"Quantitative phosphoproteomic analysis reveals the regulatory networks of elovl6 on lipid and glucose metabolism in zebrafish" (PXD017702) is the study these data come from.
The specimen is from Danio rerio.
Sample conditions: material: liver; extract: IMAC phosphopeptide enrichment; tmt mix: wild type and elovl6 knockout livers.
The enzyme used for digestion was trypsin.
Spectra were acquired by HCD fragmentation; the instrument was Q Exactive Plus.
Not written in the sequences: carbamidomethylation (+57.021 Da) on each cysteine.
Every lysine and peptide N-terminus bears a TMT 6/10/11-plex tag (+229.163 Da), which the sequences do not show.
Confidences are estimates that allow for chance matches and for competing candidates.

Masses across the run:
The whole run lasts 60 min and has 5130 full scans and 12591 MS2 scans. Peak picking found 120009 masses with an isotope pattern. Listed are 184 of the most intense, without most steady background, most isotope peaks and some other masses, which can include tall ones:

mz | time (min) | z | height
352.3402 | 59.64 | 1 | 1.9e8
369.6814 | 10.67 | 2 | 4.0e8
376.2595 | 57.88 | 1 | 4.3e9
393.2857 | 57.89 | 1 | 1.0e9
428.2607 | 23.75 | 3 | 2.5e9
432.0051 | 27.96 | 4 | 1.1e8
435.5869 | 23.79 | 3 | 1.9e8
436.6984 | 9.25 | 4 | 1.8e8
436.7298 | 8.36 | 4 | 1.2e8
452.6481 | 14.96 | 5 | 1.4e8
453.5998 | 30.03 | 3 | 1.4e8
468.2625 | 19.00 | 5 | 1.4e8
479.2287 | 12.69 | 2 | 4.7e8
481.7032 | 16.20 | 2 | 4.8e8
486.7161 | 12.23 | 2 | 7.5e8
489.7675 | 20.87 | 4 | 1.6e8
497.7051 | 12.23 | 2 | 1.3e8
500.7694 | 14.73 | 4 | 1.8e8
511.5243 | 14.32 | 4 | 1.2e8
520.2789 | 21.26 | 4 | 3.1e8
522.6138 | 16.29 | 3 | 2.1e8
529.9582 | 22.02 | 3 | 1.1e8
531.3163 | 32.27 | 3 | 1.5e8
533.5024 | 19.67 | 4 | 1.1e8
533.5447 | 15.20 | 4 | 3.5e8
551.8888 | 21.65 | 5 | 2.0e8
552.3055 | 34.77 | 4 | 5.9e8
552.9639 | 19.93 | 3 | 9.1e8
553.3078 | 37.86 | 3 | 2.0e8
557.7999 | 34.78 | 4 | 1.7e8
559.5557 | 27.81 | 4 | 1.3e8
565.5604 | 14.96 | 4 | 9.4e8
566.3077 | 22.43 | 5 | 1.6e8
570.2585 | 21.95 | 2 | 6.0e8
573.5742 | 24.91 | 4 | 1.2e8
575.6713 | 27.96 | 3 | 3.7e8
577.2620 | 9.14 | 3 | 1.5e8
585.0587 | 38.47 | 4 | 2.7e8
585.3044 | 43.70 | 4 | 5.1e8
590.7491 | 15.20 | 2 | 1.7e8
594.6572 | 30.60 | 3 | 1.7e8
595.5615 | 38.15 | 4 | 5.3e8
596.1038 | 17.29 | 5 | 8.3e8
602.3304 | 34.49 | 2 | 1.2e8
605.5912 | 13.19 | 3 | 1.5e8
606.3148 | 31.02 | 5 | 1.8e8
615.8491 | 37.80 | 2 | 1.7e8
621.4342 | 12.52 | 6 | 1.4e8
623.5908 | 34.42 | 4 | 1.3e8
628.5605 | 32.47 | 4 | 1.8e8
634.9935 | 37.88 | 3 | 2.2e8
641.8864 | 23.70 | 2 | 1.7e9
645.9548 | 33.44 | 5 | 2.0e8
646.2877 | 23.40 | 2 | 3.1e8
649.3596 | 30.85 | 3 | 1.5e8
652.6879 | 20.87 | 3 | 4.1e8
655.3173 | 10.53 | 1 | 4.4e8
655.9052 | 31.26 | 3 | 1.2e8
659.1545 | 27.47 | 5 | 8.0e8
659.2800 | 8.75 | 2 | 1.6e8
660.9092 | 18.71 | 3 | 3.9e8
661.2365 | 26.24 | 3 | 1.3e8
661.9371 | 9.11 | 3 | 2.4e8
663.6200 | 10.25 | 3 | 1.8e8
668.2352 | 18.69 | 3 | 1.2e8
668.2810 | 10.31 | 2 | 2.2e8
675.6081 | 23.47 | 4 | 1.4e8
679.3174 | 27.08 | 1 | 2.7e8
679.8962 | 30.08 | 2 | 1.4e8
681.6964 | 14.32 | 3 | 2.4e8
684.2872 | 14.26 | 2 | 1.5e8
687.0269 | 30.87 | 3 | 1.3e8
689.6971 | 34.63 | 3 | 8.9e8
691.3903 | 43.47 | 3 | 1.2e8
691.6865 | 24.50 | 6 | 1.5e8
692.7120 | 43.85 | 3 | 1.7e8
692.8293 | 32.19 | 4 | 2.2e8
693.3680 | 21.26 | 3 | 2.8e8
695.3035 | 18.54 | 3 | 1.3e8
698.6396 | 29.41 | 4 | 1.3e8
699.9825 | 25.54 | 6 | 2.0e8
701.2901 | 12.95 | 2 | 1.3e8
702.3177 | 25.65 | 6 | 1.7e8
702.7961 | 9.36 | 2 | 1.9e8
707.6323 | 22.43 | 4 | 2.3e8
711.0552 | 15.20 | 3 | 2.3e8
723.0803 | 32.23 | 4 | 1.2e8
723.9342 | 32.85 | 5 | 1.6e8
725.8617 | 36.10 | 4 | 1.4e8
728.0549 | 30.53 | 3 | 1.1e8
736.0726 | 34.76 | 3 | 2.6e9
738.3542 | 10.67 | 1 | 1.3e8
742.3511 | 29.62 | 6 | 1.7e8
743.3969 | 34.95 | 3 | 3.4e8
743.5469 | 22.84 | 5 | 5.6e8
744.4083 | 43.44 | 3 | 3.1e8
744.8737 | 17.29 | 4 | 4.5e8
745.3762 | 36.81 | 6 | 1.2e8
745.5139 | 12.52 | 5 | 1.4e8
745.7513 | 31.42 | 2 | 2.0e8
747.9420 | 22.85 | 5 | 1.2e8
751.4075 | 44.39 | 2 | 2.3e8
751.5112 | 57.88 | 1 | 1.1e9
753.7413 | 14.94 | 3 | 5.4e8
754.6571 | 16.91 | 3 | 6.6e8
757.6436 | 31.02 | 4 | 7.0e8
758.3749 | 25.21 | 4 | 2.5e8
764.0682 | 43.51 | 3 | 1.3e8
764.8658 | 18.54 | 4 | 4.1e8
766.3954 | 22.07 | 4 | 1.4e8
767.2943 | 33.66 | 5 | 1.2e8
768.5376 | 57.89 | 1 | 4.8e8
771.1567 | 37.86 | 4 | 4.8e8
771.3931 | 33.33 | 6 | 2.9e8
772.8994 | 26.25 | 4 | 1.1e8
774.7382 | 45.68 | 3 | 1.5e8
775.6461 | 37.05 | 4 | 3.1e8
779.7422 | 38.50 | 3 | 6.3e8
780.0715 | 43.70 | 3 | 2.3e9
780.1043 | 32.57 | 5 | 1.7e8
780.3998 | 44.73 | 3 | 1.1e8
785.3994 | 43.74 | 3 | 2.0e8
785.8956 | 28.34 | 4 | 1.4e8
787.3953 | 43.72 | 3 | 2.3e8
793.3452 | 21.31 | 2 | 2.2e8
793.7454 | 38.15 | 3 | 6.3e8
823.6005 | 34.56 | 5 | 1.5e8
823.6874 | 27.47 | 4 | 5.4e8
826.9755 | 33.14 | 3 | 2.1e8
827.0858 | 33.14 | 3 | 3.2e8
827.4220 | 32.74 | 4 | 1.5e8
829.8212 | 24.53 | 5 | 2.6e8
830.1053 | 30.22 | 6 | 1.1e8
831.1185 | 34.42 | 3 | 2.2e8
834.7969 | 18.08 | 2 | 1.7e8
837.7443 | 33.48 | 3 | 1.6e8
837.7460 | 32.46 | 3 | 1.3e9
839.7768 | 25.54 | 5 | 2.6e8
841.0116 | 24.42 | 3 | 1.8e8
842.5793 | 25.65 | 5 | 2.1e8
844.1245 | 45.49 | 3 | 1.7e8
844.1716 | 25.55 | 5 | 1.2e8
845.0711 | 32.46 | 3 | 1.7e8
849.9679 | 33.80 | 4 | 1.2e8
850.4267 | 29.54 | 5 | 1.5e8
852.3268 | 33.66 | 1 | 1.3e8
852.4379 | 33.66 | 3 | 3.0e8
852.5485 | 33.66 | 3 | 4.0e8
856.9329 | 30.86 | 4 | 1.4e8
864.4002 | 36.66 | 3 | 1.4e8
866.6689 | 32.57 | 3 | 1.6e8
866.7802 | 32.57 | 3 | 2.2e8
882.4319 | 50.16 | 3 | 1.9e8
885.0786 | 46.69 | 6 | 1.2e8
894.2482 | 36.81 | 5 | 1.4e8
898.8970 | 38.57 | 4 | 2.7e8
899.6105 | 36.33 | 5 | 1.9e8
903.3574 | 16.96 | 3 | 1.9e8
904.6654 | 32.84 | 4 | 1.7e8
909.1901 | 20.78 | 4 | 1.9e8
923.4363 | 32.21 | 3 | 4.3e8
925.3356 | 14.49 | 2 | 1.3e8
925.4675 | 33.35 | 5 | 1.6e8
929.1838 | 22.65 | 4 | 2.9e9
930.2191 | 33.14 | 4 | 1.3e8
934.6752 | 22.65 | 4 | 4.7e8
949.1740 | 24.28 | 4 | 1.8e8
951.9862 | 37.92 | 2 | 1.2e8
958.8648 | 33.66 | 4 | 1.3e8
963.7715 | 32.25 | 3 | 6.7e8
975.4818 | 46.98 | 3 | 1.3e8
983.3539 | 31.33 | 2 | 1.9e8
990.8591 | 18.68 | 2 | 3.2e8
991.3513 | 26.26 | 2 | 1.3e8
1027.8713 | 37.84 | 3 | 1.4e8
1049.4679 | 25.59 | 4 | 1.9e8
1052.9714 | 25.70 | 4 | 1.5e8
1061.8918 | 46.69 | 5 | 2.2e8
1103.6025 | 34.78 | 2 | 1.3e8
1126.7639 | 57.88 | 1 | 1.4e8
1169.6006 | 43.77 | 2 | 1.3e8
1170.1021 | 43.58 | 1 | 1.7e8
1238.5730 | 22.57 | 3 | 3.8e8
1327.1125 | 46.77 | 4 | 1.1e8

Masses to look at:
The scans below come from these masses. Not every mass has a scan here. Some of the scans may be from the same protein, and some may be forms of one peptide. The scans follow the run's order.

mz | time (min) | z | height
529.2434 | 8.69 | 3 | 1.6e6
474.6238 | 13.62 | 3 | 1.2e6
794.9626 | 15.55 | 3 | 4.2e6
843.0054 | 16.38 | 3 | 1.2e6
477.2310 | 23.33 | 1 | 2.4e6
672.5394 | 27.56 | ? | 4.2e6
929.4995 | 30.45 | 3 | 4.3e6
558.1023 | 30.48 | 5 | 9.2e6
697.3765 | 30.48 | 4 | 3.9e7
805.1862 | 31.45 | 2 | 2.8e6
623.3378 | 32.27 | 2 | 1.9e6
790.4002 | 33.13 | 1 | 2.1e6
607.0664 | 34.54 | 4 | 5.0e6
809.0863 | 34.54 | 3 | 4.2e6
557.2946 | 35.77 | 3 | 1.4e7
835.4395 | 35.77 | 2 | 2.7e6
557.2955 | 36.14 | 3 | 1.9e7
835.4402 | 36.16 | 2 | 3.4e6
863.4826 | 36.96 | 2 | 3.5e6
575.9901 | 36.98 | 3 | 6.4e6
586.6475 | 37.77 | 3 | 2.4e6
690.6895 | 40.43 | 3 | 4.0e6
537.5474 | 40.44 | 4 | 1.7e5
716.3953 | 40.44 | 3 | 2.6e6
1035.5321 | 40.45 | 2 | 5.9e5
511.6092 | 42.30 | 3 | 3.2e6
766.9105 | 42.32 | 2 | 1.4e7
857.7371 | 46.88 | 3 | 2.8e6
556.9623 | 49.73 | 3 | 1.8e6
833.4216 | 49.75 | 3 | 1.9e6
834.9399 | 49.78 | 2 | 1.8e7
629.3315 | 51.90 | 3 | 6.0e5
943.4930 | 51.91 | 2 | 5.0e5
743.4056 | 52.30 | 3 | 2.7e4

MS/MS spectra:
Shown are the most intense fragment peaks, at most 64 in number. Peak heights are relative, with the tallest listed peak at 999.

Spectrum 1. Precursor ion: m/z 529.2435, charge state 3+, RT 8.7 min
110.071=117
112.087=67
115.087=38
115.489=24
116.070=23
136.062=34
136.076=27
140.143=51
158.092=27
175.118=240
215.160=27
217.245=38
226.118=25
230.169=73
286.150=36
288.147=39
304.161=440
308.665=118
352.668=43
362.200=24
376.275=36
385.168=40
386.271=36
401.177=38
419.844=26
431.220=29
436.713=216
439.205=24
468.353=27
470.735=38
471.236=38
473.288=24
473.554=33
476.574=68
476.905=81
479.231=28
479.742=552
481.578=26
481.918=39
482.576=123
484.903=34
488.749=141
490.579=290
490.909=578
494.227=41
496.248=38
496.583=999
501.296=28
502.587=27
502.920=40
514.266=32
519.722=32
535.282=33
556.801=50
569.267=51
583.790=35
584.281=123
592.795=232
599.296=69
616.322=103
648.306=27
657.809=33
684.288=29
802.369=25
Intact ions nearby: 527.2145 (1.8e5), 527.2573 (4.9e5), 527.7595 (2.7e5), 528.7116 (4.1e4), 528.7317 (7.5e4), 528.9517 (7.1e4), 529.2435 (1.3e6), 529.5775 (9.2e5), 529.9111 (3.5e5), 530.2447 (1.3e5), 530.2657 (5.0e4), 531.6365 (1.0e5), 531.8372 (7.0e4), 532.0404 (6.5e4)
Putative IDs: {"RDDVS[+79.9663]ERDER": "99%"}
Peak annotations: {"175.118": "y(1) +R", "304.161": "y(2) +E", "288.147": "y(4)++ +RD", "352.668": "y(5)++ +E", "386.271": "b(1) +R", "501.296": "b(2) +D", "616.322": "b(3) +D", "308.665": "b(3)++", "158.092": "y(1)-NH3", "286.150": "y(2)-H2O", "401.177": "y(3)-H2O", "436.713": "y(7)-H3PO4++", "494.227": "y(8)-H3PO4++", "599.296": "b(3)-NH3", "535.282": "b(7)-H3PO4++", "592.795": "b(8)-H3PO4++", "496.583": "precursor-H3PO4+++", "112.087": "Imm-R-NH3", "230.169": "whole tag"}

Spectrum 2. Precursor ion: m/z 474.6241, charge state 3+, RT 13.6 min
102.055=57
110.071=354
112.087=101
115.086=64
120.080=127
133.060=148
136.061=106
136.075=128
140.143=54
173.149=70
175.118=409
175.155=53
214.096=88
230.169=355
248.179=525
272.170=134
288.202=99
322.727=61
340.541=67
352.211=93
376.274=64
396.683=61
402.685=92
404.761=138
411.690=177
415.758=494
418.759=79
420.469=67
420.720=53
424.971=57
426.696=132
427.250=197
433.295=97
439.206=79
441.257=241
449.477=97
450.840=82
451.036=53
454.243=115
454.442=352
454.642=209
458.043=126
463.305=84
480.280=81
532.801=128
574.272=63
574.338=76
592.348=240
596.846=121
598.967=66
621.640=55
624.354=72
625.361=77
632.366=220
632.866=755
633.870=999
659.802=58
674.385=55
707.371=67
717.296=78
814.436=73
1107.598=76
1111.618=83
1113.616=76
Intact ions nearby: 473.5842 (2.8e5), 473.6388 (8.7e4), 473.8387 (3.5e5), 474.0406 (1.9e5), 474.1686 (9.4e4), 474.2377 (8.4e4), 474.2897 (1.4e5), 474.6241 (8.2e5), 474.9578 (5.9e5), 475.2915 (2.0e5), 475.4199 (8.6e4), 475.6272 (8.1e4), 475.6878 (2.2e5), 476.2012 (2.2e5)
Putative IDs: {"GKADESK": "90%"}
Peak annotations: {"376.274": "y(1) +K", "463.305": "y(2) +S", "592.348": "y(3) +E", "707.371": "y(4) +D", "322.727": "b(2)++ +GK", "415.758": "b(4)++ +AD", "480.280": "b(5)++ +E", "574.338": "y(3)-H2O", "102.055": "Imm-E", "230.169": "whole tag"}

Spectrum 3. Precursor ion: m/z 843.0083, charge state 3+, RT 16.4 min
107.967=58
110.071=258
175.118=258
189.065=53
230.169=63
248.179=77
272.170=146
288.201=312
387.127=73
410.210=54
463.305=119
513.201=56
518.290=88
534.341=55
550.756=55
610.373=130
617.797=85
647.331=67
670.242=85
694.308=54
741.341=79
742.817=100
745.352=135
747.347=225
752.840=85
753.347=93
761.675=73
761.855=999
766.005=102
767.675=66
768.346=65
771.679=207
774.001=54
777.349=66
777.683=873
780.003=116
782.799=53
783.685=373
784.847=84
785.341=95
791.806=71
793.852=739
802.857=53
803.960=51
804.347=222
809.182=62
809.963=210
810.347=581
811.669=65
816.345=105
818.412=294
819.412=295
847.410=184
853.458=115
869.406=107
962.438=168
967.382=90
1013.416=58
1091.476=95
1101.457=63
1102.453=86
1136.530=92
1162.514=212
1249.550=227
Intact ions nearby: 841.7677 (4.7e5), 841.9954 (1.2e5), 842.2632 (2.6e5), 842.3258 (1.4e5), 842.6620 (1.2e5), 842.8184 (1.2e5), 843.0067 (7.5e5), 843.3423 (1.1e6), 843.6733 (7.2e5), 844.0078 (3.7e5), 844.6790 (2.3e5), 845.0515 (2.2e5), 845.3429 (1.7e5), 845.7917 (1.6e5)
Putative IDs: {"RS[+79.9663]SSCS[+79.9663]SHSAEDAEETEIR": "10%", "RS[+79.9663]S[+79.9663]SCSSHSAEDAEETEIR": "10%", "RSSSCS[+79.9663]S[+79.9663]HSAEDAEETEIR": "10%", "RS[+79.9663]SSCSS[+79.9663]HSAEDAEETEIR": "10%"}
Too few site-determining ions to place the modification firmly.
Peak annotations (top candidate): {"175.118": "y(1) +R", "288.201": "y(2) +I", "518.290": "y(4) +TE", "647.331": "y(5) +E", "847.410": "y(7) +AE", "962.438": "y(8) +D", "1091.476": "y(9) +E", "1162.514": "y(10) +A", "1249.550": "y(11) +S", "791.806": "b(12)-H3PO4++", "810.347": "precursor-H3PO4+++", "110.071": "Imm-H", "230.169": "whole tag"}

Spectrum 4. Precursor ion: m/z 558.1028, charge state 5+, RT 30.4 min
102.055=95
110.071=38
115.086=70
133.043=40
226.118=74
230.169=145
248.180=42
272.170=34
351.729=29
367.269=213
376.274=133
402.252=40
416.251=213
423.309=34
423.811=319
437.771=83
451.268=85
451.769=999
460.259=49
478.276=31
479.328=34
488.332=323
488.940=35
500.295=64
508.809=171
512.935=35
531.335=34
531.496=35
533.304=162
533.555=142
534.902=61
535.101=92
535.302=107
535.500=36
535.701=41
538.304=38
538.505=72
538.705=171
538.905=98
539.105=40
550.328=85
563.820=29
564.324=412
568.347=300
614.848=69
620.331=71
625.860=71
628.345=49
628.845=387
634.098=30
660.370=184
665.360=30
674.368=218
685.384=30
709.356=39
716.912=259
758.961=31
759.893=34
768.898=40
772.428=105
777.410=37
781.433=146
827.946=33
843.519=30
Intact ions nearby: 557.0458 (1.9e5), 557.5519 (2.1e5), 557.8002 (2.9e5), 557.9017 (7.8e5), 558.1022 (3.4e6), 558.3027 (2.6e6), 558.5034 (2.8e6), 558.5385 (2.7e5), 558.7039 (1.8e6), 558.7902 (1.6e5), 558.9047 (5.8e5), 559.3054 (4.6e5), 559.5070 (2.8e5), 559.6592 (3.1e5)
Putative IDs: {"DKEAPQELS[+79.9663]DCELKK": "99%"}
Peak annotations: {"376.274": "y(1) +K", "367.269": "y(2)++ +K", "423.811": "y(3)++ +L", "488.332": "y(4)++ +E", "568.347": "y(5)++ +C", "625.860": "y(6)++ +D", "709.356": "y(7)++ +S[+79.9663]", "351.729": "b(2)++ +DK", "416.251": "b(3)++ +E", "451.769": "b(4)++ +A", "500.295": "b(5)++ +P", "564.324": "b(6)++ +Q", "628.845": "b(7)++ +E", "685.384": "b(8)++ +L", "479.328": "y(4)-H2O++", "660.370": "y(7)-H3PO4++", "716.912": "y(8)-H3PO4++", "781.433": "y(9)-H3PO4++", "620.331": "b(7)-NH3++", "777.410": "b(10)-H3PO4++", "538.505": "precursor-H3PO4^5", "226.118": "internal-PQ", "102.055": "Imm-E", "133.043": "Imm-C(cam)", "230.169": "whole tag", "538.705": "precursor-H3PO4^5 13C", "538.905": "precursor-H3PO4^5 13C2", "539.105": "precursor-H3PO4^5 13C3"}

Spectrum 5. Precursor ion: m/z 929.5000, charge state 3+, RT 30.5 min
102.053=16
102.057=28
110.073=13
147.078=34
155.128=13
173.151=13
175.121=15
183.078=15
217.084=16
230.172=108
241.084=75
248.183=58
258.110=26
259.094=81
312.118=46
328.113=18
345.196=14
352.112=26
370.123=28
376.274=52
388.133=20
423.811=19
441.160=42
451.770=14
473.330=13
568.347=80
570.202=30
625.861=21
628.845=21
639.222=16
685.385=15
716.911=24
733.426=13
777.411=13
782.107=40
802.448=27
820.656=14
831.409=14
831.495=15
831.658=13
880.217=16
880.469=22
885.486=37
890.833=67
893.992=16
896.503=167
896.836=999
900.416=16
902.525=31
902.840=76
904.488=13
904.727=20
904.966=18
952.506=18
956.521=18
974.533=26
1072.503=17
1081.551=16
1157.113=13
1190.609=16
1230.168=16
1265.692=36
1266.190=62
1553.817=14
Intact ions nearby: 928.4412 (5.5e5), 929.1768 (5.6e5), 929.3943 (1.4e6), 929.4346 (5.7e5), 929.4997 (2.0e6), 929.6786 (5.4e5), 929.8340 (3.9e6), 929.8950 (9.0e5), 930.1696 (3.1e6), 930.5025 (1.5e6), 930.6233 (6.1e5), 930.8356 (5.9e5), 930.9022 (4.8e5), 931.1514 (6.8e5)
Same neutral mass as scan 4, at another charge and at about the same time. The peaks in common include that scan's b(4)++, b(7)++, b(8)++, y(1), y(3)++, y(5)++ and y(6)++.
Putative IDs: {"DKEAPQELS[+79.9663]DCELKK": "99%"}
Peak annotations: {"376.274": "y(1) +K", "423.811": "y(3)++ +LK", "568.347": "y(5)++ +CE", "625.861": "y(6)++ +D", "345.196": "b(1) +D", "831.495": "b(3) +KE", "902.525": "b(4) +A", "451.770": "b(4)++", "628.845": "b(7)++ +PQE", "685.385": "b(8)++ +L", "716.911": "y(8)-H3PO4++", "893.992": "y(11)-H3PO4++", "1553.817": "b(10)-H3PO4", "777.411": "b(10)-H3PO4++", "1157.113": "b(14)-H3PO4++", "896.836": "precursor-H3PO4+++"}

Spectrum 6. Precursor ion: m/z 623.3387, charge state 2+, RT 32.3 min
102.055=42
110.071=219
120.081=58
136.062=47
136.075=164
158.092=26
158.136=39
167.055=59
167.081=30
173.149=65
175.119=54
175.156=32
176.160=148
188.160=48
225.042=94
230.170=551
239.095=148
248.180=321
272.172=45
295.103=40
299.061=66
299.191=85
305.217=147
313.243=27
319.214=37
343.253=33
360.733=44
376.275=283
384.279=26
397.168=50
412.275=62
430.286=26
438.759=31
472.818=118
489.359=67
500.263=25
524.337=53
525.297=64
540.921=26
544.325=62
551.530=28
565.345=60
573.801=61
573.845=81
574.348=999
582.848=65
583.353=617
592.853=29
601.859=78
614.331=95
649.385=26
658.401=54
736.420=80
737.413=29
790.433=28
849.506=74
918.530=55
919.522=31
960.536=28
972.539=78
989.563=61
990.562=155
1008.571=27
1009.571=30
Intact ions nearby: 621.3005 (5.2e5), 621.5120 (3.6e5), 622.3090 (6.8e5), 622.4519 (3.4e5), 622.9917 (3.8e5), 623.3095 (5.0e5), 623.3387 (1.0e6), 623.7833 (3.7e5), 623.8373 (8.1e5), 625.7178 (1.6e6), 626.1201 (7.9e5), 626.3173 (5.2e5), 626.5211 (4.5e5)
Putative IDs: {"S[+79.9663]ISAMAK": "65%", "S[+79.9663]LSAMAK": "5%"}
I/L variants: identical fragment masses.
Peak annotations (top candidate): {"376.275": "y(1) +K", "649.385": "y(4) +AMA", "736.420": "y(5) +S", "849.506": "y(6) +I", "397.168": "b(1) +S[+79.9663]", "430.286": "y(2)-NH3", "412.275": "b(2)-H3PO4", "574.348": "precursor-H3PO4++", "614.331": "precursor-H2O++", "230.170": "whole tag"}

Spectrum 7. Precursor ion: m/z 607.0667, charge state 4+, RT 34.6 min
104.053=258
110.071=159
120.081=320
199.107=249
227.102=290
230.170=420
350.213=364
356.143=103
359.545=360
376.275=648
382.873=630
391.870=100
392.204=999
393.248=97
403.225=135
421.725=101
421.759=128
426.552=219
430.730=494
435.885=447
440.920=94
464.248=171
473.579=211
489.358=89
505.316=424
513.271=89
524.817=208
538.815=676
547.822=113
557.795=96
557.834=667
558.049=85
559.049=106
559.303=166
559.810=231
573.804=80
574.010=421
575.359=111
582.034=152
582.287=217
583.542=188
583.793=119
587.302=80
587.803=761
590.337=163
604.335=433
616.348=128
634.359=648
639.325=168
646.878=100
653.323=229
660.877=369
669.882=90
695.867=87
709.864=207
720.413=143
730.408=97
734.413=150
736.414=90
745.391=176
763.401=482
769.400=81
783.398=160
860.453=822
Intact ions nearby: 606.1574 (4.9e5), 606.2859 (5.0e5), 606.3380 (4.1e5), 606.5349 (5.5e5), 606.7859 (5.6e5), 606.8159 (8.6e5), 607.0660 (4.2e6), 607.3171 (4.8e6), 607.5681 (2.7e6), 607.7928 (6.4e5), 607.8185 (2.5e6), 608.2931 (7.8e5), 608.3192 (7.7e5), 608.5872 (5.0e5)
Putative IDs: {"KES[+79.9663]GPHMLFPEEEK": "99%"}
Peak annotations: {"376.275": "y(1) +K", "505.316": "y(2) +E", "634.359": "y(3) +E", "763.401": "y(4) +E", "860.453": "y(5) +P", "430.730": "y(5)++", "587.803": "b(6)++", "392.204": "b(6)+++", "653.323": "b(7)++ +M", "435.885": "b(7)+++", "709.864": "b(8)++ +L", "473.579": "b(8)+++", "783.398": "b(9)++ +F", "616.348": "y(3)-H2O", "745.391": "y(4)-H2O", "421.725": "y(5)-H2O++", "393.248": "b(3)-H3PO4++", "421.759": "b(4)-H3PO4++", "538.815": "b(6)-H3PO4++", "604.335": "b(7)-H3PO4++", "660.877": "b(8)-H3PO4++", "734.413": "b(9)-H3PO4++", "199.107": "internal-PE-CO", "227.102": "internal-PE", "356.143": "internal-PEE", "104.053": "Imm-M", "110.071": "Imm-H", "120.081": "Imm-F", "230.170": "whole tag"}

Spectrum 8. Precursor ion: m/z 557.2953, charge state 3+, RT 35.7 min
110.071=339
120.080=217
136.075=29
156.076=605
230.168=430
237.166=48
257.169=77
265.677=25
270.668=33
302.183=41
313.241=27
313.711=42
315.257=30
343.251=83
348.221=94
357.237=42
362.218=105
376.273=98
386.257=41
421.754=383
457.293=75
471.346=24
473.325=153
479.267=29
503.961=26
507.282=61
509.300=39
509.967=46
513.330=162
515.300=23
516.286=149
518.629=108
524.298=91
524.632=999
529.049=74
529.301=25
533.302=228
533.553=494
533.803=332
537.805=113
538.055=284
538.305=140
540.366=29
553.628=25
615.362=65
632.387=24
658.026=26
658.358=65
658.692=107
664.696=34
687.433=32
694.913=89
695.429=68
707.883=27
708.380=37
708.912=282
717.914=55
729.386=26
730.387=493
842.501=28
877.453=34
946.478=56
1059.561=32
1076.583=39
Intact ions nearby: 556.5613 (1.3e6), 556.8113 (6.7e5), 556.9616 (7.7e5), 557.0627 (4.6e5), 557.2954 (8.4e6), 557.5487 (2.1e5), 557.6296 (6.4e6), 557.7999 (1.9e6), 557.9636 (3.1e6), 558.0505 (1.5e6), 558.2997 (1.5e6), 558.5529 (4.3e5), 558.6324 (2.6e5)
Putative IDs: {"LNTGDFS[+79.9663]LKH": "99%"}
Peak annotations: {"156.076": "y(1) +H", "513.330": "y(2) +K", "257.169": "y(2)++", "313.711": "y(3)++ +L", "343.251": "b(1) +L", "457.293": "b(2) +N", "615.362": "b(4) +TG", "730.387": "b(5) +D", "877.453": "b(6) +F", "695.429": "y(4)-H3PO4", "348.221": "y(4)-H3PO4++", "842.501": "y(5)-H3PO4", "421.754": "y(5)-H3PO4++", "479.267": "y(6)-H3PO4++", "946.478": "b(7)-H3PO4", "1059.561": "b(8)-H3PO4", "708.912": "b(9)-H3PO4++", "315.257": "a(1)", "524.632": "precursor-H3PO4+++", "471.346": "internal-LK", "110.071": "Imm-H", "120.080": "Imm-F", "230.168": "whole tag"}

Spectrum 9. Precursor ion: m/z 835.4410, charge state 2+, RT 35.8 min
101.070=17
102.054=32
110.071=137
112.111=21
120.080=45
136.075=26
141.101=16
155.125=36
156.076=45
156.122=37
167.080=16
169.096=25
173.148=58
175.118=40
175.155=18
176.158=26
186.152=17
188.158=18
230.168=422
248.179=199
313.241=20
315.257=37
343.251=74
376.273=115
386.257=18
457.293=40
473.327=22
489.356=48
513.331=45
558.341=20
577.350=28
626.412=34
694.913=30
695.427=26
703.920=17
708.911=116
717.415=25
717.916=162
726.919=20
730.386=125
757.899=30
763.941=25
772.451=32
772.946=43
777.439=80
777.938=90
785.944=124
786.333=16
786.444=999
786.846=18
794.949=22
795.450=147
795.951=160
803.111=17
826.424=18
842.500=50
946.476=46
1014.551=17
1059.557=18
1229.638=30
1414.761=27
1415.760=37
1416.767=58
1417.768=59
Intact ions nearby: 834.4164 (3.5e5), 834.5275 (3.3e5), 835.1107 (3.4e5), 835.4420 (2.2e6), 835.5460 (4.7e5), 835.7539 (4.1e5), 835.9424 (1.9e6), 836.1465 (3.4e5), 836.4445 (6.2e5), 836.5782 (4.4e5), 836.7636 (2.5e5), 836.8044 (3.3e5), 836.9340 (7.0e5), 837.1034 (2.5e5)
The same neutral mass as scan 8, at another charge and at about the same time. The peaks in common include scan 8's b(1), b(2), b(5), y(1) and y(2).
Putative IDs: {"LNTGDFS[+79.9663]LKH": "99%"}
Peak annotations: {"156.076": "y(1) +H", "513.331": "y(2) +K", "626.412": "y(3) +L", "343.251": "b(1) +L", "457.293": "b(2) +N", "558.341": "b(3) +T", "730.386": "b(5) +GD", "757.899": "b(9)++", "842.500": "y(5)-H3PO4", "1014.551": "y(7)-H3PO4", "1229.638": "y(9)-H3PO4", "946.476": "b(7)-H3PO4", "1059.557": "b(8)-H3PO4", "708.911": "b(9)-H3PO4++", "315.257": "a(1)", "786.444": "precursor-H3PO4++", "826.424": "precursor-H2O++", "110.071": "Imm-H", "120.080": "Imm-F", "230.168": "whole tag"}

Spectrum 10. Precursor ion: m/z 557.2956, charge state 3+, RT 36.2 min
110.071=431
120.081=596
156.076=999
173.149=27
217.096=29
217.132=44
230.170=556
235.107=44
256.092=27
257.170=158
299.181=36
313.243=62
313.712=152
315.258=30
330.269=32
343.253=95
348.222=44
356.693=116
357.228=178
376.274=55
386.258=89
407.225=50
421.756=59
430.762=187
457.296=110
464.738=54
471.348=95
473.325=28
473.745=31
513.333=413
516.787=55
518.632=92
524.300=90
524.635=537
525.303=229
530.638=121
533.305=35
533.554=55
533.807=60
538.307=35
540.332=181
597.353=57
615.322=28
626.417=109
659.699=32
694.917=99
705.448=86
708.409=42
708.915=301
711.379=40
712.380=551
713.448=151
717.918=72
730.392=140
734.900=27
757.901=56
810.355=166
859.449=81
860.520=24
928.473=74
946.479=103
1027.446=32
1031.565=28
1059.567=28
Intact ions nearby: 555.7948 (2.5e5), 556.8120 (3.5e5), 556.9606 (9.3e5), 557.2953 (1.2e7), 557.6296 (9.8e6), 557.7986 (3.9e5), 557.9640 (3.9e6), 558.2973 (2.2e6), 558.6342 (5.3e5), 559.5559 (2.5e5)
Same precursor as scan 8. A modification may sit on another residue here, which would move the fragments between the two sites. Shared peaks include that scan's b(1), b(2), y(1), y(2), y(2)++ and y(3)++.
Putative IDs: {"LNT[+79.9663]GDFSLKH": "99%"}
Peak annotations: {"156.076": "y(1) +H", "513.333": "y(2) +K", "257.170": "y(2)++", "626.417": "y(3) +L", "313.712": "y(3)++", "713.448": "y(4) +S", "357.228": "y(4)++", "860.520": "y(5) +F", "430.762": "y(5)++", "516.787": "y(7)++ +GD", "343.253": "b(1) +L", "457.296": "b(2) +N", "810.355": "b(5) +T[+79.9663]GD", "757.901": "b(9)++", "348.222": "y(4)-H2O++", "421.756": "y(5)-H2O++", "615.322": "y(9)-H3PO4++", "540.332": "b(3)-H3PO4", "597.353": "b(4)-H3PO4", "712.380": "b(5)-H3PO4", "859.449": "b(6)-H3PO4", "946.479": "b(7)-H3PO4", "1059.567": "b(8)-H3PO4", "708.915": "b(9)-H3PO4++", "315.258": "a(1)", "524.635": "precursor-H3PO4+++", "217.096": "internal-FS-H2O", "235.107": "internal-FS", "471.348": "internal-LK", "705.448": "internal-FSLK", "110.071": "Imm-H", "120.081": "Imm-F", "230.170": "whole tag"}

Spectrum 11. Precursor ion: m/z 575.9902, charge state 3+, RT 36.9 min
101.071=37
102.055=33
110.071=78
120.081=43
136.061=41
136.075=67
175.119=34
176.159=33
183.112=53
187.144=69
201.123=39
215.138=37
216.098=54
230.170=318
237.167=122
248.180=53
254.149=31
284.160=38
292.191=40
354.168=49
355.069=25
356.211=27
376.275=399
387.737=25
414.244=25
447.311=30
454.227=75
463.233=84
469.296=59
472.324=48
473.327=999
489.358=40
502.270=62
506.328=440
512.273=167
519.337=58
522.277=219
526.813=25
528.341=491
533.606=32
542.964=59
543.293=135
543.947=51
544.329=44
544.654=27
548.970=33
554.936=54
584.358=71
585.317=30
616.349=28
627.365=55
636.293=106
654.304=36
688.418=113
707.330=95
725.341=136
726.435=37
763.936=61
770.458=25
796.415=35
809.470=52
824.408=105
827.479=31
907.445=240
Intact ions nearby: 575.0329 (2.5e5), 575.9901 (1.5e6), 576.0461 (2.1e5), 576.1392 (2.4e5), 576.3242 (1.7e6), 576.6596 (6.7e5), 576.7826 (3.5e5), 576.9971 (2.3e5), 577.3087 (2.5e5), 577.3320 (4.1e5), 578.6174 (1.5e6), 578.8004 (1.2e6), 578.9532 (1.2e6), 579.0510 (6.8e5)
Putative IDs: {"GS[+79.9663]ISAVTLSQPK": "98%"}
Peak annotations: {"376.275": "y(1) +K", "473.327": "y(2) +P", "237.167": "y(2)++", "688.418": "y(4) +SQ", "654.304": "b(4)", "725.341": "b(5) +A", "824.408": "b(6) +V", "584.358": "y(3)-NH3", "356.211": "b(2)-H3PO4", "469.296": "b(3)-H3PO4", "636.293": "b(4)-H2O", "627.365": "b(5)-H3PO4", "707.330": "b(5)-H2O", "726.435": "b(6)-H3PO4", "827.479": "b(7)-H3PO4", "907.445": "b(7)-H2O", "796.415": "a(6)", "183.112": "internal-IS-H2O", "187.144": "internal-TL-CO", "201.123": "internal-IS", "215.138": "internal-TL", "216.098": "internal-SQ", "101.071": "Imm-Q", "230.170": "whole tag"}

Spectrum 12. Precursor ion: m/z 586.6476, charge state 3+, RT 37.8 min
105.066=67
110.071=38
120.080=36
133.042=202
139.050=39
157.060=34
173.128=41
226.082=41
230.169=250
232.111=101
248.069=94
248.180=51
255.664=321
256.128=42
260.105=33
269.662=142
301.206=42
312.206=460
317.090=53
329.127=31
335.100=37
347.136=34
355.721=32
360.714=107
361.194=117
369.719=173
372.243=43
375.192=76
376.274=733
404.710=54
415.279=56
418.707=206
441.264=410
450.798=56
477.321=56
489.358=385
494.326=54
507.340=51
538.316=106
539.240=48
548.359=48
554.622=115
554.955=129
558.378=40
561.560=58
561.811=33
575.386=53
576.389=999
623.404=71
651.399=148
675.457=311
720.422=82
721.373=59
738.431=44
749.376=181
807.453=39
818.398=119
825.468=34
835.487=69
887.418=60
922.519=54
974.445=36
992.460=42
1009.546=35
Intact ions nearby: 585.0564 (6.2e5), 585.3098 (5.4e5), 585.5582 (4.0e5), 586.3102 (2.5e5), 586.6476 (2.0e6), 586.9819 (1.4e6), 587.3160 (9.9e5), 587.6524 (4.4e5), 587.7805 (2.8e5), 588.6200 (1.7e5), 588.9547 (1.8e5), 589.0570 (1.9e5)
Putative IDs: {"AAS[+79.9663]PLSSCVSLK": "99%"}
Peak annotations: {"376.274": "y(1) +K", "489.358": "y(2) +L", "576.389": "y(3) +S", "675.457": "y(4) +V", "835.487": "y(5) +C", "922.519": "y(6) +S", "1009.546": "y(7) +S", "301.206": "b(1) +A", "372.243": "b(2) +A", "539.240": "b(3) +S[+79.9663]", "749.376": "b(5) +PL", "558.378": "y(3)-H2O", "441.264": "b(3)-H3PO4", "538.316": "b(4)-H3PO4", "651.399": "b(5)-H3PO4", "738.431": "b(6)-H3PO4", "818.398": "b(6)-H2O", "825.468": "b(7)-H3PO4", "232.111": "internal-CV-CO", "248.069": "internal-SC", "260.105": "internal-CV", "317.090": "internal-SSC-H2O", "329.127": "internal-SCV-H2O", "335.100": "internal-SSC", "347.136": "internal-SCV", "133.042": "Imm-C(cam)", "230.169": "whole tag"}

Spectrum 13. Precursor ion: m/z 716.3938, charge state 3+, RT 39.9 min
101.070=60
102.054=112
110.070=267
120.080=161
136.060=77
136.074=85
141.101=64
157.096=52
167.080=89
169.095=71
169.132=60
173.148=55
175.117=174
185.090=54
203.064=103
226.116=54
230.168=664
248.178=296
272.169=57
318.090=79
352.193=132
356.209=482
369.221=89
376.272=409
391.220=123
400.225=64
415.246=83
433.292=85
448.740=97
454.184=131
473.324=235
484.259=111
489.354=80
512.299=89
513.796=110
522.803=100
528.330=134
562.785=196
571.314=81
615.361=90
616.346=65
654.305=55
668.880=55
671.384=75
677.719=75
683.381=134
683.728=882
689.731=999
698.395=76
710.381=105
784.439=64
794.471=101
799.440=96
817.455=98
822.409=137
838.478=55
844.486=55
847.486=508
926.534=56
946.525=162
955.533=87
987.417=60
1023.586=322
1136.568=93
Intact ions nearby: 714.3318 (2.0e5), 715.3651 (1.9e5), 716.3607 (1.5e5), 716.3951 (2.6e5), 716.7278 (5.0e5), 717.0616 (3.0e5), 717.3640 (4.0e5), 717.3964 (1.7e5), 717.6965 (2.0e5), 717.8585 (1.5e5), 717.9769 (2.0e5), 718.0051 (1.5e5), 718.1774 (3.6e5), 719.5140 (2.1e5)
Putative IDs: {"GS[+79.9663]PSKEPPVFTLPPR": "99%"}
Peak annotations: {"175.117": "y(1) +R", "272.169": "y(2) +P", "369.221": "y(3) +P", "415.246": "y(7)++", "926.534": "y(8) +P", "1023.586": "y(9) +P", "512.299": "y(9)++", "847.486": "y(13)++", "454.184": "b(2) +GS[+79.9663]", "562.785": "b(6)++", "352.193": "y(3)-NH3", "838.478": "y(13)-H2O++", "356.209": "b(2)-H3PO4", "513.796": "b(6)-H3PO4++", "784.439": "b(11)-H3PO4++", "683.728": "precursor-H3PO4+++", "710.381": "precursor-H2O+++", "671.384": "internal-PSKE", "102.054": "Imm-E", "120.080": "Imm-F", "230.168": "whole tag"}

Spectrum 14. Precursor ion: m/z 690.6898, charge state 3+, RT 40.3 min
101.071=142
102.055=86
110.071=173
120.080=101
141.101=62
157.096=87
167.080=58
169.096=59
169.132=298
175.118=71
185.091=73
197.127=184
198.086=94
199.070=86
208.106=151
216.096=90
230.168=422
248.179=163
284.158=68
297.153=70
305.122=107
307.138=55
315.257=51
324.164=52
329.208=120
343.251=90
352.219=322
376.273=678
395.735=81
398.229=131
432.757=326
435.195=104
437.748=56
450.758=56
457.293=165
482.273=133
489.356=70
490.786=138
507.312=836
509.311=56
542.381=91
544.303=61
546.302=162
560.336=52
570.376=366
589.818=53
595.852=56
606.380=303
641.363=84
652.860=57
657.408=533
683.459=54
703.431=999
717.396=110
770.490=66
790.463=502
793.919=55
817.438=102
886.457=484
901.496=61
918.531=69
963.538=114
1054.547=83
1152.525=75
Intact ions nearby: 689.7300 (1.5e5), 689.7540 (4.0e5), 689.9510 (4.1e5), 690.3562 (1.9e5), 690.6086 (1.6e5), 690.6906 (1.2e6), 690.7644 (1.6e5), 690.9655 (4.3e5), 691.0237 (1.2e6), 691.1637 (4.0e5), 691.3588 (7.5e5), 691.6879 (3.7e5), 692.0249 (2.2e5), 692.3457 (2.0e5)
Putative IDs: {"INISCS[+79.9663]PAQSPVMK": "99%"}
Peak annotations: {"376.273": "y(1) +K", "507.312": "y(2) +M", "606.380": "y(3) +V", "703.431": "y(4) +P", "352.219": "y(4)++", "790.463": "y(5) +S", "395.735": "y(5)++", "343.251": "b(1) +I", "457.293": "b(2) +N", "570.376": "b(3) +I", "657.408": "b(4) +S", "817.438": "b(5) +C", "1152.525": "b(8) +S[+79.9663]PA", "901.496": "y(6)-NH3", "450.758": "y(6)-H2O++", "886.457": "b(6)-H3PO4", "1054.547": "b(8)-H3PO4", "315.257": "a(1)", "542.381": "a(3)", "141.101": "internal-PA-CO", "157.096": "internal-SP-CO", "167.080": "internal-SP-H2O", "169.096": "internal-PA", "169.132": "internal-PV-CO", "185.091": "internal-SP", "197.127": "internal-PV", "198.086": "internal-QS-H2O", "216.096": "internal-QS", "284.158": "internal-SPV", "297.153": "internal-PAQ", "101.071": "Imm-Q", "230.168": "whole tag"}

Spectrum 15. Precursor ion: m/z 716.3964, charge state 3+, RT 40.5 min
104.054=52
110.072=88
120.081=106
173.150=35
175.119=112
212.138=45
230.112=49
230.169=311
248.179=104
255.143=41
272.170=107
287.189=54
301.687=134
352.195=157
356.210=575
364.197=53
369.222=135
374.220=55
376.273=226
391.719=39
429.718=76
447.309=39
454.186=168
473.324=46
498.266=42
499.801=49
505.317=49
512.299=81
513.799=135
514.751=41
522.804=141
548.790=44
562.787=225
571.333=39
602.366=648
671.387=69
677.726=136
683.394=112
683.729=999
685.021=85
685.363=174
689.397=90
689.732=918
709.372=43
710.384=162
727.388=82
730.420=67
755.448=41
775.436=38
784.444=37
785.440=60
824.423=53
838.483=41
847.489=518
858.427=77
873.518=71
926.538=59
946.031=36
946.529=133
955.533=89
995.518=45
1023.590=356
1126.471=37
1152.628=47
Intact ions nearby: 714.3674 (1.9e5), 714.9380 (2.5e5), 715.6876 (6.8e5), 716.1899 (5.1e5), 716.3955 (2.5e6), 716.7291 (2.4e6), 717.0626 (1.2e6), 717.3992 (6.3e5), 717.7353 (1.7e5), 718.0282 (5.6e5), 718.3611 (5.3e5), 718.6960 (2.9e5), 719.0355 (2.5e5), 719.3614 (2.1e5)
Same precursor as scan 13. The peaks in common include that scan's b(6)++, y(1), y(2), y(3), y(8), y(9), y(9)++ and y(13)++.
Putative IDs: {"GS[+79.9663]PSKEPPVFTLPPR": "98%"}
Peak annotations: {"175.119": "y(1) +R", "272.170": "y(2) +P", "369.222": "y(3) +P", "730.420": "y(6) +FTL", "926.538": "y(8) +PV", "1023.590": "y(9) +P", "512.299": "y(9)++", "1152.628": "y(10) +E", "755.448": "y(11)++ +K", "847.489": "y(13)++ +PS", "287.189": "b(1) +G", "454.186": "b(2) +S[+79.9663]", "995.518": "b(5) +PSK", "498.266": "b(5)++", "562.787": "b(6)++ +E", "709.372": "b(9)++ +PPV", "255.143": "y(2)-NH3", "352.195": "y(3)-NH3", "838.483": "y(13)-H2O++", "356.210": "b(2)-H3PO4", "513.799": "b(6)-H3PO4++", "784.444": "b(11)-H3PO4++", "824.423": "b(11)-H2O++", "683.729": "precursor-H3PO4+++", "710.384": "precursor-H2O+++", "671.387": "internal-PSKE", "120.081": "Imm-F", "230.169": "whole tag"}

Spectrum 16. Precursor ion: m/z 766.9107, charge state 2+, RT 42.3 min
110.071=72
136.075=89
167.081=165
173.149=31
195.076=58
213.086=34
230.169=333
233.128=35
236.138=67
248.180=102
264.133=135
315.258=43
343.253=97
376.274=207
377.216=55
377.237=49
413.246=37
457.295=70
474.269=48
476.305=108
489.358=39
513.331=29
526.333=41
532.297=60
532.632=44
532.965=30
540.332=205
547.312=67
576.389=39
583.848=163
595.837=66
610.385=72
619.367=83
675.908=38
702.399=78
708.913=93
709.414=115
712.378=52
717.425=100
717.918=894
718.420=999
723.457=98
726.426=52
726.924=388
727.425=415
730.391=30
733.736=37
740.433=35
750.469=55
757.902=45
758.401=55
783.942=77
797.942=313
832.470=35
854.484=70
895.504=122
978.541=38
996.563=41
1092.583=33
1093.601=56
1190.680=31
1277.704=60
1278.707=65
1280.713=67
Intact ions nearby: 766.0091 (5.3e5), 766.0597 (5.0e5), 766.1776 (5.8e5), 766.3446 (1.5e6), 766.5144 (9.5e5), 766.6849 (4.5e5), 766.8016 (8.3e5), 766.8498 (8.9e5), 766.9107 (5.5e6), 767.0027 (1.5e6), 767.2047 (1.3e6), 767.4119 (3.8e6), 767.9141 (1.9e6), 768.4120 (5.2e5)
Against scan 8, the neutral mass is about 137.06 Da lighter. Recurring here: scan 8's b(1) and b(2). Shifted by that mass: that scan's y(2) to 376.274 (y(1) here).
Putative IDs: {"LNT[+79.9663]GDFSLK": "99%"}
Peak annotations: {"376.274": "y(1) +K", "489.358": "y(2) +L", "576.389": "y(3) +S", "723.457": "y(4) +F", "895.504": "y(6) +GD", "343.253": "b(1) +L", "457.295": "b(2) +N", "978.541": "y(7)-H3PO4", "1092.583": "y(8)-H3PO4", "540.332": "b(3)-H3PO4", "712.378": "b(5)-H3PO4", "315.258": "a(1)", "717.918": "precursor-H3PO4++", "757.902": "precursor-H2O++", "758.401": "precursor-NH3++", "230.169": "whole tag", "718.420": "precursor-H3PO4++ 13C"}

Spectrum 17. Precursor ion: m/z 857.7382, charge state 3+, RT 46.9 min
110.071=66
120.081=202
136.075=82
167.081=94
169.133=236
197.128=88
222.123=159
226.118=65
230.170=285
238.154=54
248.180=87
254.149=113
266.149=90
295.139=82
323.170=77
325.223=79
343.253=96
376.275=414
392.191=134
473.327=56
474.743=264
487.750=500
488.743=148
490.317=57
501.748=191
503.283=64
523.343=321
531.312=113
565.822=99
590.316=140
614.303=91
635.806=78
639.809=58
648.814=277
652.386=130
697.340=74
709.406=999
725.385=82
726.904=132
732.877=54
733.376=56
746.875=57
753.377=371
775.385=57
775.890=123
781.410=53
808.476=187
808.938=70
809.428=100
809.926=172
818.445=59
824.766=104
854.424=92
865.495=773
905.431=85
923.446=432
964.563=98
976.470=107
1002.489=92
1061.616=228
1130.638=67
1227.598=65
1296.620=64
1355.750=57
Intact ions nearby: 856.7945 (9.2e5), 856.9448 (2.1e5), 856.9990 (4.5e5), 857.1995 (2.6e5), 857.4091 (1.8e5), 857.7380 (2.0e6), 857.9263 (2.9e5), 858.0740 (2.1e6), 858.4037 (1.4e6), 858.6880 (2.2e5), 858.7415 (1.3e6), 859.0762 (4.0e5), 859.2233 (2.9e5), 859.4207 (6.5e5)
Putative IDs: {"LCSYTS[+79.9663]PPQS[+79.9663]PVGVGEFK": "99%"}
Peak annotations: {"376.275": "y(1) +K", "523.343": "y(2) +F", "652.386": "y(3) +E", "709.406": "y(4) +G", "808.476": "y(5) +V", "865.495": "y(6) +G", "964.563": "y(7) +V", "1061.616": "y(8) +P", "531.312": "y(8)++", "775.890": "y(12)++", "343.253": "b(1) +L", "503.283": "b(2) +C", "590.316": "b(3) +S", "753.377": "b(4) +Y", "854.424": "b(5) +T", "1130.638": "y(9)-H3PO4", "565.822": "y(9)-H3PO4++", "1355.750": "y(11)-H3PO4", "726.904": "y(12)-H3PO4++", "923.446": "b(6)-H3PO4", "725.385": "a(4)", "169.133": "internal-PV-CO", "197.128": "internal-PV", "226.118": "internal-PQ", "254.149": "internal-PVG", "323.170": "internal-PPQ", "120.081": "Imm-F", "136.075": "Imm-Y", "230.170": "whole tag"}

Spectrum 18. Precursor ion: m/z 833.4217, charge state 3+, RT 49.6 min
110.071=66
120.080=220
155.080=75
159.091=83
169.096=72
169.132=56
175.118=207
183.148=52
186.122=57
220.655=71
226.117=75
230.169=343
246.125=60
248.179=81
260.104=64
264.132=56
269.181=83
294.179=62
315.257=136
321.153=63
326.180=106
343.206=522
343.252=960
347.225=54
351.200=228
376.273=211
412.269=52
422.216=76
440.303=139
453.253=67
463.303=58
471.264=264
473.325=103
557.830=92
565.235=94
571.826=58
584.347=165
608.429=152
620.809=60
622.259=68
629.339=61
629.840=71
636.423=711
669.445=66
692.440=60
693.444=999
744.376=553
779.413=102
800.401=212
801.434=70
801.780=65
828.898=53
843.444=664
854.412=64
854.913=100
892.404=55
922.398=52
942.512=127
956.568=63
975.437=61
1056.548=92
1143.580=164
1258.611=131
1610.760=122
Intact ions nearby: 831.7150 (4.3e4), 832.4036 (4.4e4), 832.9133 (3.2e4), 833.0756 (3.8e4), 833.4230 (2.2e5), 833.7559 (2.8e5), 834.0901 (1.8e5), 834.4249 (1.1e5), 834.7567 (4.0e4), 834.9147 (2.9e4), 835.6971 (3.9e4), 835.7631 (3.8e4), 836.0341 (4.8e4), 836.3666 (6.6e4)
Putative IDs: {"LPPVGPPS[+79.9663]WDSNVVCIQPAR": "99%"}
Peak annotations: {"175.118": "y(1) +R", "343.206": "y(3) +PA", "471.264": "y(4) +Q", "584.347": "y(5) +I", "744.376": "y(6) +C", "843.444": "y(7) +V", "942.512": "y(8) +V", "1056.548": "y(9) +N", "1143.580": "y(10) +S", "1258.611": "y(11) +D", "343.252": "b(1) +L", "440.303": "b(2) +P", "636.423": "b(4) +PV", "693.444": "b(5) +G", "326.180": "y(3)-NH3", "453.253": "y(4)-H2O", "620.809": "y(11)-H2O++", "1610.760": "y(14)-H3PO4", "854.412": "y(15)-H3PO4++", "956.568": "b(8)-H3PO4", "315.257": "a(1)", "608.429": "a(4)", "155.080": "internal-GP", "169.096": "internal-PA", "226.117": "internal-QP", "260.104": "internal-VC", "294.179": "internal-PPV", "351.200": "internal-PPVG", "159.091": "Imm-W", "230.169": "whole tag", "854.913": "y(15)-H3PO4++ 13C"}

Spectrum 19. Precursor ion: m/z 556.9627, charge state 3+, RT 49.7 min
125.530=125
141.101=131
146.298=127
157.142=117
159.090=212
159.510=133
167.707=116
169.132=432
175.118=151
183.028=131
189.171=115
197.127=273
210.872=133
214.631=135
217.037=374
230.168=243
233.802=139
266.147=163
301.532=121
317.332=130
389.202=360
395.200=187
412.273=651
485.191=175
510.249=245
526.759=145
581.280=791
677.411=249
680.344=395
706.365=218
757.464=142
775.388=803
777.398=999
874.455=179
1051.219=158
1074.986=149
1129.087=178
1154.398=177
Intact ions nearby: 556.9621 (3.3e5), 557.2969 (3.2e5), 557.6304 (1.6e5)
Putative IDs: {"S[+79.9663]LPVSVPVWGYR": "99%"}
Peak annotations: {"175.118": "y(1) +R", "395.200": "y(3) +GY", "581.280": "y(4) +W", "680.344": "y(5) +V", "777.398": "y(6) +P", "389.202": "y(6)++", "510.249": "b(2) +S[+79.9663]L", "706.365": "b(4) +PV", "412.273": "b(2)-H3PO4", "775.388": "b(5)-H2O", "874.455": "b(6)-H2O", "169.132": "internal-PV-CO", "197.127": "internal-PV", "159.090": "Imm-W", "230.168": "whole tag"}

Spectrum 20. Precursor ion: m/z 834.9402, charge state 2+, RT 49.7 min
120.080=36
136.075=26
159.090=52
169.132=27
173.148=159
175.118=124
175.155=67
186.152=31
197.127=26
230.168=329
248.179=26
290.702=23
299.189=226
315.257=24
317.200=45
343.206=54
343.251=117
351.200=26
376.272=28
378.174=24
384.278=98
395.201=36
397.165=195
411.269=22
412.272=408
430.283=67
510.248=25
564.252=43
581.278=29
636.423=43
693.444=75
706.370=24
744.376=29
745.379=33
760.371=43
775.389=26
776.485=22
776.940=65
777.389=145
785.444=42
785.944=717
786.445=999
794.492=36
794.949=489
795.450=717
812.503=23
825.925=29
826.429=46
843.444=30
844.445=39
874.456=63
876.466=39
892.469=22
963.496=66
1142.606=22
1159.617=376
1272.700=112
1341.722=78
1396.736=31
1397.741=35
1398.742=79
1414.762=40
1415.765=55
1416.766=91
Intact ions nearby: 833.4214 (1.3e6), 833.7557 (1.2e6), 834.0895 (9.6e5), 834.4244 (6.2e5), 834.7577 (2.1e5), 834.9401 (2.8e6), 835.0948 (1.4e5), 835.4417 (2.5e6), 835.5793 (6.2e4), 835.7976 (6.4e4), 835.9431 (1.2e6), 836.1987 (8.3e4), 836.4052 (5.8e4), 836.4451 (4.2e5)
The same neutral mass as scan 19, at another charge and at about the same time. Shared peaks include scan 19's b(2), b(4), y(1), y(3) and y(4).
Putative IDs: {"S[+79.9663]LPVSVPVWGYR": "99%"}
Peak annotations: {"175.118": "y(1) +R", "395.201": "y(3) +GY", "581.278": "y(4) +W", "876.466": "y(7) +VPV", "963.496": "y(8) +S", "1159.617": "y(10) +PV", "1272.700": "y(11) +L", "397.165": "b(1) +S[+79.9663]", "510.248": "b(2) +L", "706.370": "b(4) +PV", "892.469": "b(6) +SV", "378.174": "y(3)-NH3", "564.252": "y(4)-NH3", "760.371": "y(6)-NH3", "412.272": "b(2)-H3PO4", "775.389": "b(5)-H2O", "794.492": "b(6)-H3PO4", "874.456": "b(6)-H2O", "785.944": "precursor-H3PO4++", "825.925": "precursor-H2O++", "136.075": "Imm-Y", "159.090": "Imm-W", "230.168": "whole tag", "786.445": "precursor-H3PO4++ 13C", "826.429": "precursor-H2O++ 13C"}

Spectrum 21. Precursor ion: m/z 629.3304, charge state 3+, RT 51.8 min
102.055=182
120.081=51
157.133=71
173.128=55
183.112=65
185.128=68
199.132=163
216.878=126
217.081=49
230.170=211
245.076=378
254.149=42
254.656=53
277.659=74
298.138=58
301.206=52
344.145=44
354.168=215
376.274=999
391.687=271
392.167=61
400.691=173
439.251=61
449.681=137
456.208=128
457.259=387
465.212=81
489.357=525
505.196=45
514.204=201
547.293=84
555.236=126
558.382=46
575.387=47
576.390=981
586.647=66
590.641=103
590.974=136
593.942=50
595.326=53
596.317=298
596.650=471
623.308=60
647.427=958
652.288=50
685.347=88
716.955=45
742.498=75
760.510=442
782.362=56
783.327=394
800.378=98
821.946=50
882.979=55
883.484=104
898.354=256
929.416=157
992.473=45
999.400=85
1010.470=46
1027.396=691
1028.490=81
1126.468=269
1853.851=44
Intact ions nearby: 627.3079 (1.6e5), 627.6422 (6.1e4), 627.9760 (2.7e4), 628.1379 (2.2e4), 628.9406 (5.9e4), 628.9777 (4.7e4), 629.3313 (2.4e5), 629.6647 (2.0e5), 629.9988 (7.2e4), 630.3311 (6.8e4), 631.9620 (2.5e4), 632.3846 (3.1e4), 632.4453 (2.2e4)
Putative IDs: {"ASS[+79.9663]PMDEVLASLK": "65%", "AS[+79.9663]SPMDEVLASLK": "35%"}
Too few site-determining ions to place the modification firmly.
Peak annotations (top candidate): {"376.274": "y(1) +K", "489.357": "y(2) +L", "576.390": "y(3) +S", "647.427": "y(4) +A", "760.510": "y(5) +L", "301.206": "b(1) +A", "555.236": "b(3) +SS[+79.9663]", "652.288": "b(4) +P", "783.327": "b(5) +M", "898.354": "b(6) +D", "1027.396": "b(7) +E", "1126.468": "b(8) +V", "558.382": "y(3)-H2O", "742.498": "y(5)-H2O", "457.259": "b(3)-H3PO4", "685.347": "b(5)-H3PO4", "800.378": "b(6)-H3PO4", "929.416": "b(7)-H3PO4", "1028.490": "b(8)-H3PO4", "999.400": "a(7)", "157.133": "internal-LA-CO", "185.128": "internal-LA", "217.081": "internal-DE-CO", "245.076": "internal-DE", "344.145": "internal-DEV", "102.055": "Imm-E", "230.170": "whole tag"}

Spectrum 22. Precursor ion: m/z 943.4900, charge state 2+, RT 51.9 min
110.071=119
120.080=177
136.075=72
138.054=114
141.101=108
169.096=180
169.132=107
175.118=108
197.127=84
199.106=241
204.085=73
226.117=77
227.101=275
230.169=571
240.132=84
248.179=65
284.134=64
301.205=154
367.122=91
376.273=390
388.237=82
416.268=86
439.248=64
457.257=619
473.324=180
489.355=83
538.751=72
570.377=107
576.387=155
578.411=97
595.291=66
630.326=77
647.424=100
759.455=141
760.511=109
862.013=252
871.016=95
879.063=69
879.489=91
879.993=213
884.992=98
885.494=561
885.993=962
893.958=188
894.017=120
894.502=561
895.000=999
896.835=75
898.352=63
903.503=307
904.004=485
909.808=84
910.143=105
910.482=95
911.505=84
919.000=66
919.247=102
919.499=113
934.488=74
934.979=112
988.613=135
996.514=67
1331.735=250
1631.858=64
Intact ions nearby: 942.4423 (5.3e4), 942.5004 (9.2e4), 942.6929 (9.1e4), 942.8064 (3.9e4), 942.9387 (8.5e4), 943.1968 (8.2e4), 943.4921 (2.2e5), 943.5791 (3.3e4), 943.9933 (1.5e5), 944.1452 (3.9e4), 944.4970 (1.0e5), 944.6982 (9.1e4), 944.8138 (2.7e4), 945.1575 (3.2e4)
Putative IDs: {"ASS[+79.9663]PMDEVLASLK": "99%"}
Peak annotations: {"376.273": "y(1) +K", "489.355": "y(2) +L", "576.387": "y(3) +S", "647.424": "y(4) +A", "760.511": "y(5) +L", "988.613": "y(7) +EV", "1331.735": "y(10) +PMD", "301.205": "b(1) +A", "388.237": "b(2) +S", "898.352": "b(6)", "457.257": "b(3)-H3PO4", "894.502": "precursor-H3PO4++", "934.979": "precursor-NH3++", "230.169": "whole tag", "895.000": "precursor-H3PO4++ 13C"}

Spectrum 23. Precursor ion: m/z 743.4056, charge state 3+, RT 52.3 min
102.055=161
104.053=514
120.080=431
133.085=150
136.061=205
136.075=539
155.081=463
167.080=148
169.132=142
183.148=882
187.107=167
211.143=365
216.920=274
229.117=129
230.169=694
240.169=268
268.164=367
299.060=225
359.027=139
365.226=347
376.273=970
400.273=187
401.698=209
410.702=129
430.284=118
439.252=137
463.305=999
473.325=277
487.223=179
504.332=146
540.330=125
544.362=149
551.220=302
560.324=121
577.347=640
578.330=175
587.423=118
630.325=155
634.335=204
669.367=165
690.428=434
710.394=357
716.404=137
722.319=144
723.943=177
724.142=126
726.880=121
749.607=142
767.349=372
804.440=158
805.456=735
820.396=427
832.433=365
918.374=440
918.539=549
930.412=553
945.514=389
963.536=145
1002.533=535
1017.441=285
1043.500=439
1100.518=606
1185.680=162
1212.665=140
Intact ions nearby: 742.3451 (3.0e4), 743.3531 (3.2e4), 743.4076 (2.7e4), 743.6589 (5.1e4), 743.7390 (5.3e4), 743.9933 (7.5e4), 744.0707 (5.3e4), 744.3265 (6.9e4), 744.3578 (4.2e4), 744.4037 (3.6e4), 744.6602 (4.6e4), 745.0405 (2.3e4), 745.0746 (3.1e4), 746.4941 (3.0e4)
Putative IDs: {"AVS[+79.9663]AEYLGPILDLNSK": "99%"}
Peak annotations: {"376.273": "y(1) +K", "463.305": "y(2) +S", "577.347": "y(3) +N", "690.428": "y(4) +L", "805.456": "y(5) +D", "918.539": "y(6) +L", "400.273": "b(2) +AV", "767.349": "b(5) +S[+79.9663]AE", "930.412": "b(6) +Y", "1043.500": "b(7) +L", "1100.518": "b(8) +G", "560.324": "y(3)-NH3", "540.330": "b(4)-H3PO4", "669.367": "b(5)-H3PO4", "832.433": "b(6)-H3PO4", "945.514": "b(7)-H3PO4", "1002.533": "b(8)-H3PO4", "1212.665": "b(10)-H3PO4", "155.081": "internal-GP", "183.148": "internal-PI-CO", "211.143": "internal-PI", "229.117": "internal-LD", "268.164": "internal-LGP", "439.252": "internal-PILD", "102.055": "Imm-E", "136.075": "Imm-Y", "230.169": "whole tag"}

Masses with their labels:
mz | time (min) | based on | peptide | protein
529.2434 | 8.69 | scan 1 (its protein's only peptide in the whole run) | RDDVS[+79.9663]ERDER | nkapd1 (rests on one peptide)
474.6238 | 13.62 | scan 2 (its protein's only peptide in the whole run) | GKADESK | hmgn7 (rests on one peptide)
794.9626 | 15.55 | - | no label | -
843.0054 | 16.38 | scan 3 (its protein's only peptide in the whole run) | RS[+79.9663]SSCS[+79.9663]SHSAEDAEETEIR (only a guess) | Uncharacterized protein KIAA0513 homolog (Q6GML0), if the peptide is right (rests on one peptide)
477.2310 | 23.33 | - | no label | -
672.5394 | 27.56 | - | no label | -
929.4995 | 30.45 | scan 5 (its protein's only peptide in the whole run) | DKEAPQELS[+79.9663]DCELKK | si:dkey-56m19.5 (rests on one peptide)
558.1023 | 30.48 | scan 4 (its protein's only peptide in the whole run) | DKEAPQELS[+79.9663]DCELKK | si:dkey-56m19.5 (rests on one peptide)
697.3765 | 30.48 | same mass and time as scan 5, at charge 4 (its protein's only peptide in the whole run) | DKEAPQELS[+79.9663]DCELKK | si:dkey-56m19.5 (rests on one peptide)
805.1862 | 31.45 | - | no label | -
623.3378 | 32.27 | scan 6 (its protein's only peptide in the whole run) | S[+79.9663]ISAMAK (uncertain) | pbrm1l, if the peptide is right (rests on one peptide)
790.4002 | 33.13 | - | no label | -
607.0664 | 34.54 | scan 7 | KES[+79.9663]GPHMLFPEEEK | arhgef7b
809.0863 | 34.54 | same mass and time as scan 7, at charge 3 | KES[+79.9663]GPHMLFPEEEK | arhgef7b
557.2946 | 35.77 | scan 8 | LNTGDFS[+79.9663]LKH | akt1s1
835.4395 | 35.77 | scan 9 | LNTGDFS[+79.9663]LKH | akt1s1
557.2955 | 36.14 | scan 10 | LNT[+79.9663]GDFSLKH | akt1s1
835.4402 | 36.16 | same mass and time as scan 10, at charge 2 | LNT[+79.9663]GDFSLKH | akt1s1
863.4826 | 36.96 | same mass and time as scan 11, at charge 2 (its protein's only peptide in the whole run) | GS[+79.9663]ISAVTLSQPK | rab25b (rests on one peptide)
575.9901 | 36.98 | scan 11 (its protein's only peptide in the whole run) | GS[+79.9663]ISAVTLSQPK | rab25b (rests on one peptide)
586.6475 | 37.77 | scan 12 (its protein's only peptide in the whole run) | AAS[+79.9663]PLSSCVSLK | Uncharacterized protein isoform X1 (A0AC58J416) (rests on one peptide)
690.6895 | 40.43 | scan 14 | INISCS[+79.9663]PAQSPVMK | septin12
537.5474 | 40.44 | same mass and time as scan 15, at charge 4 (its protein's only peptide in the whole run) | GS[+79.9663]PSKEPPVFTLPPR | mylka (rests on one peptide)
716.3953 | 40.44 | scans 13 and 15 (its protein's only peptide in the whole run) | GS[+79.9663]PSKEPPVFTLPPR | mylka (rests on one peptide)
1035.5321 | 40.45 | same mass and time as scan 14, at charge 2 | INISCS[+79.9663]PAQSPVMK | septin12
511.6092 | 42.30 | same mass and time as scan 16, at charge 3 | LNT[+79.9663]GDFSLK | akt1s1
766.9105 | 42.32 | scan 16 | LNT[+79.9663]GDFSLK | akt1s1
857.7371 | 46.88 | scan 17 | LCSYTS[+79.9663]PPQS[+79.9663]PVGVGEFK | septin12
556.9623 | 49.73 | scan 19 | S[+79.9663]LPVSVPVWGYR | akt1s1
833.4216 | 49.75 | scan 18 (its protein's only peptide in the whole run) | LPPVGPPS[+79.9663]WDSNVVCIQPAR | tax1bp1b (rests on one peptide)
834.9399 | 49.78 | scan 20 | S[+79.9663]LPVSVPVWGYR | akt1s1
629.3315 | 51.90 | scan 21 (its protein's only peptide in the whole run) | ASS[+79.9663]PMDEVLASLK (site uncertain) | jmy (rests on one peptide)
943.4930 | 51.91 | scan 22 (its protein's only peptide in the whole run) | ASS[+79.9663]PMDEVLASLK | jmy (rests on one peptide)
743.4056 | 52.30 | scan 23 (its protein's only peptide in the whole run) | AVS[+79.9663]AEYLGPILDLNSK | kif21b (rests on one peptide)

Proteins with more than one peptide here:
- Scans 8, 9, 10, 16, 19 and 20: 3 peptides of AKT1 substrate 1 (proline-rich) (akt1s1, E7EY34). These scans cover residues 284-295 and 345-354 of its 354 residues.
- Scans 14 and 17: 2 peptides of Septin 12 (septin12, E7FGH0). These scans cover residues 72-85 and 153-170 of its 822 residues.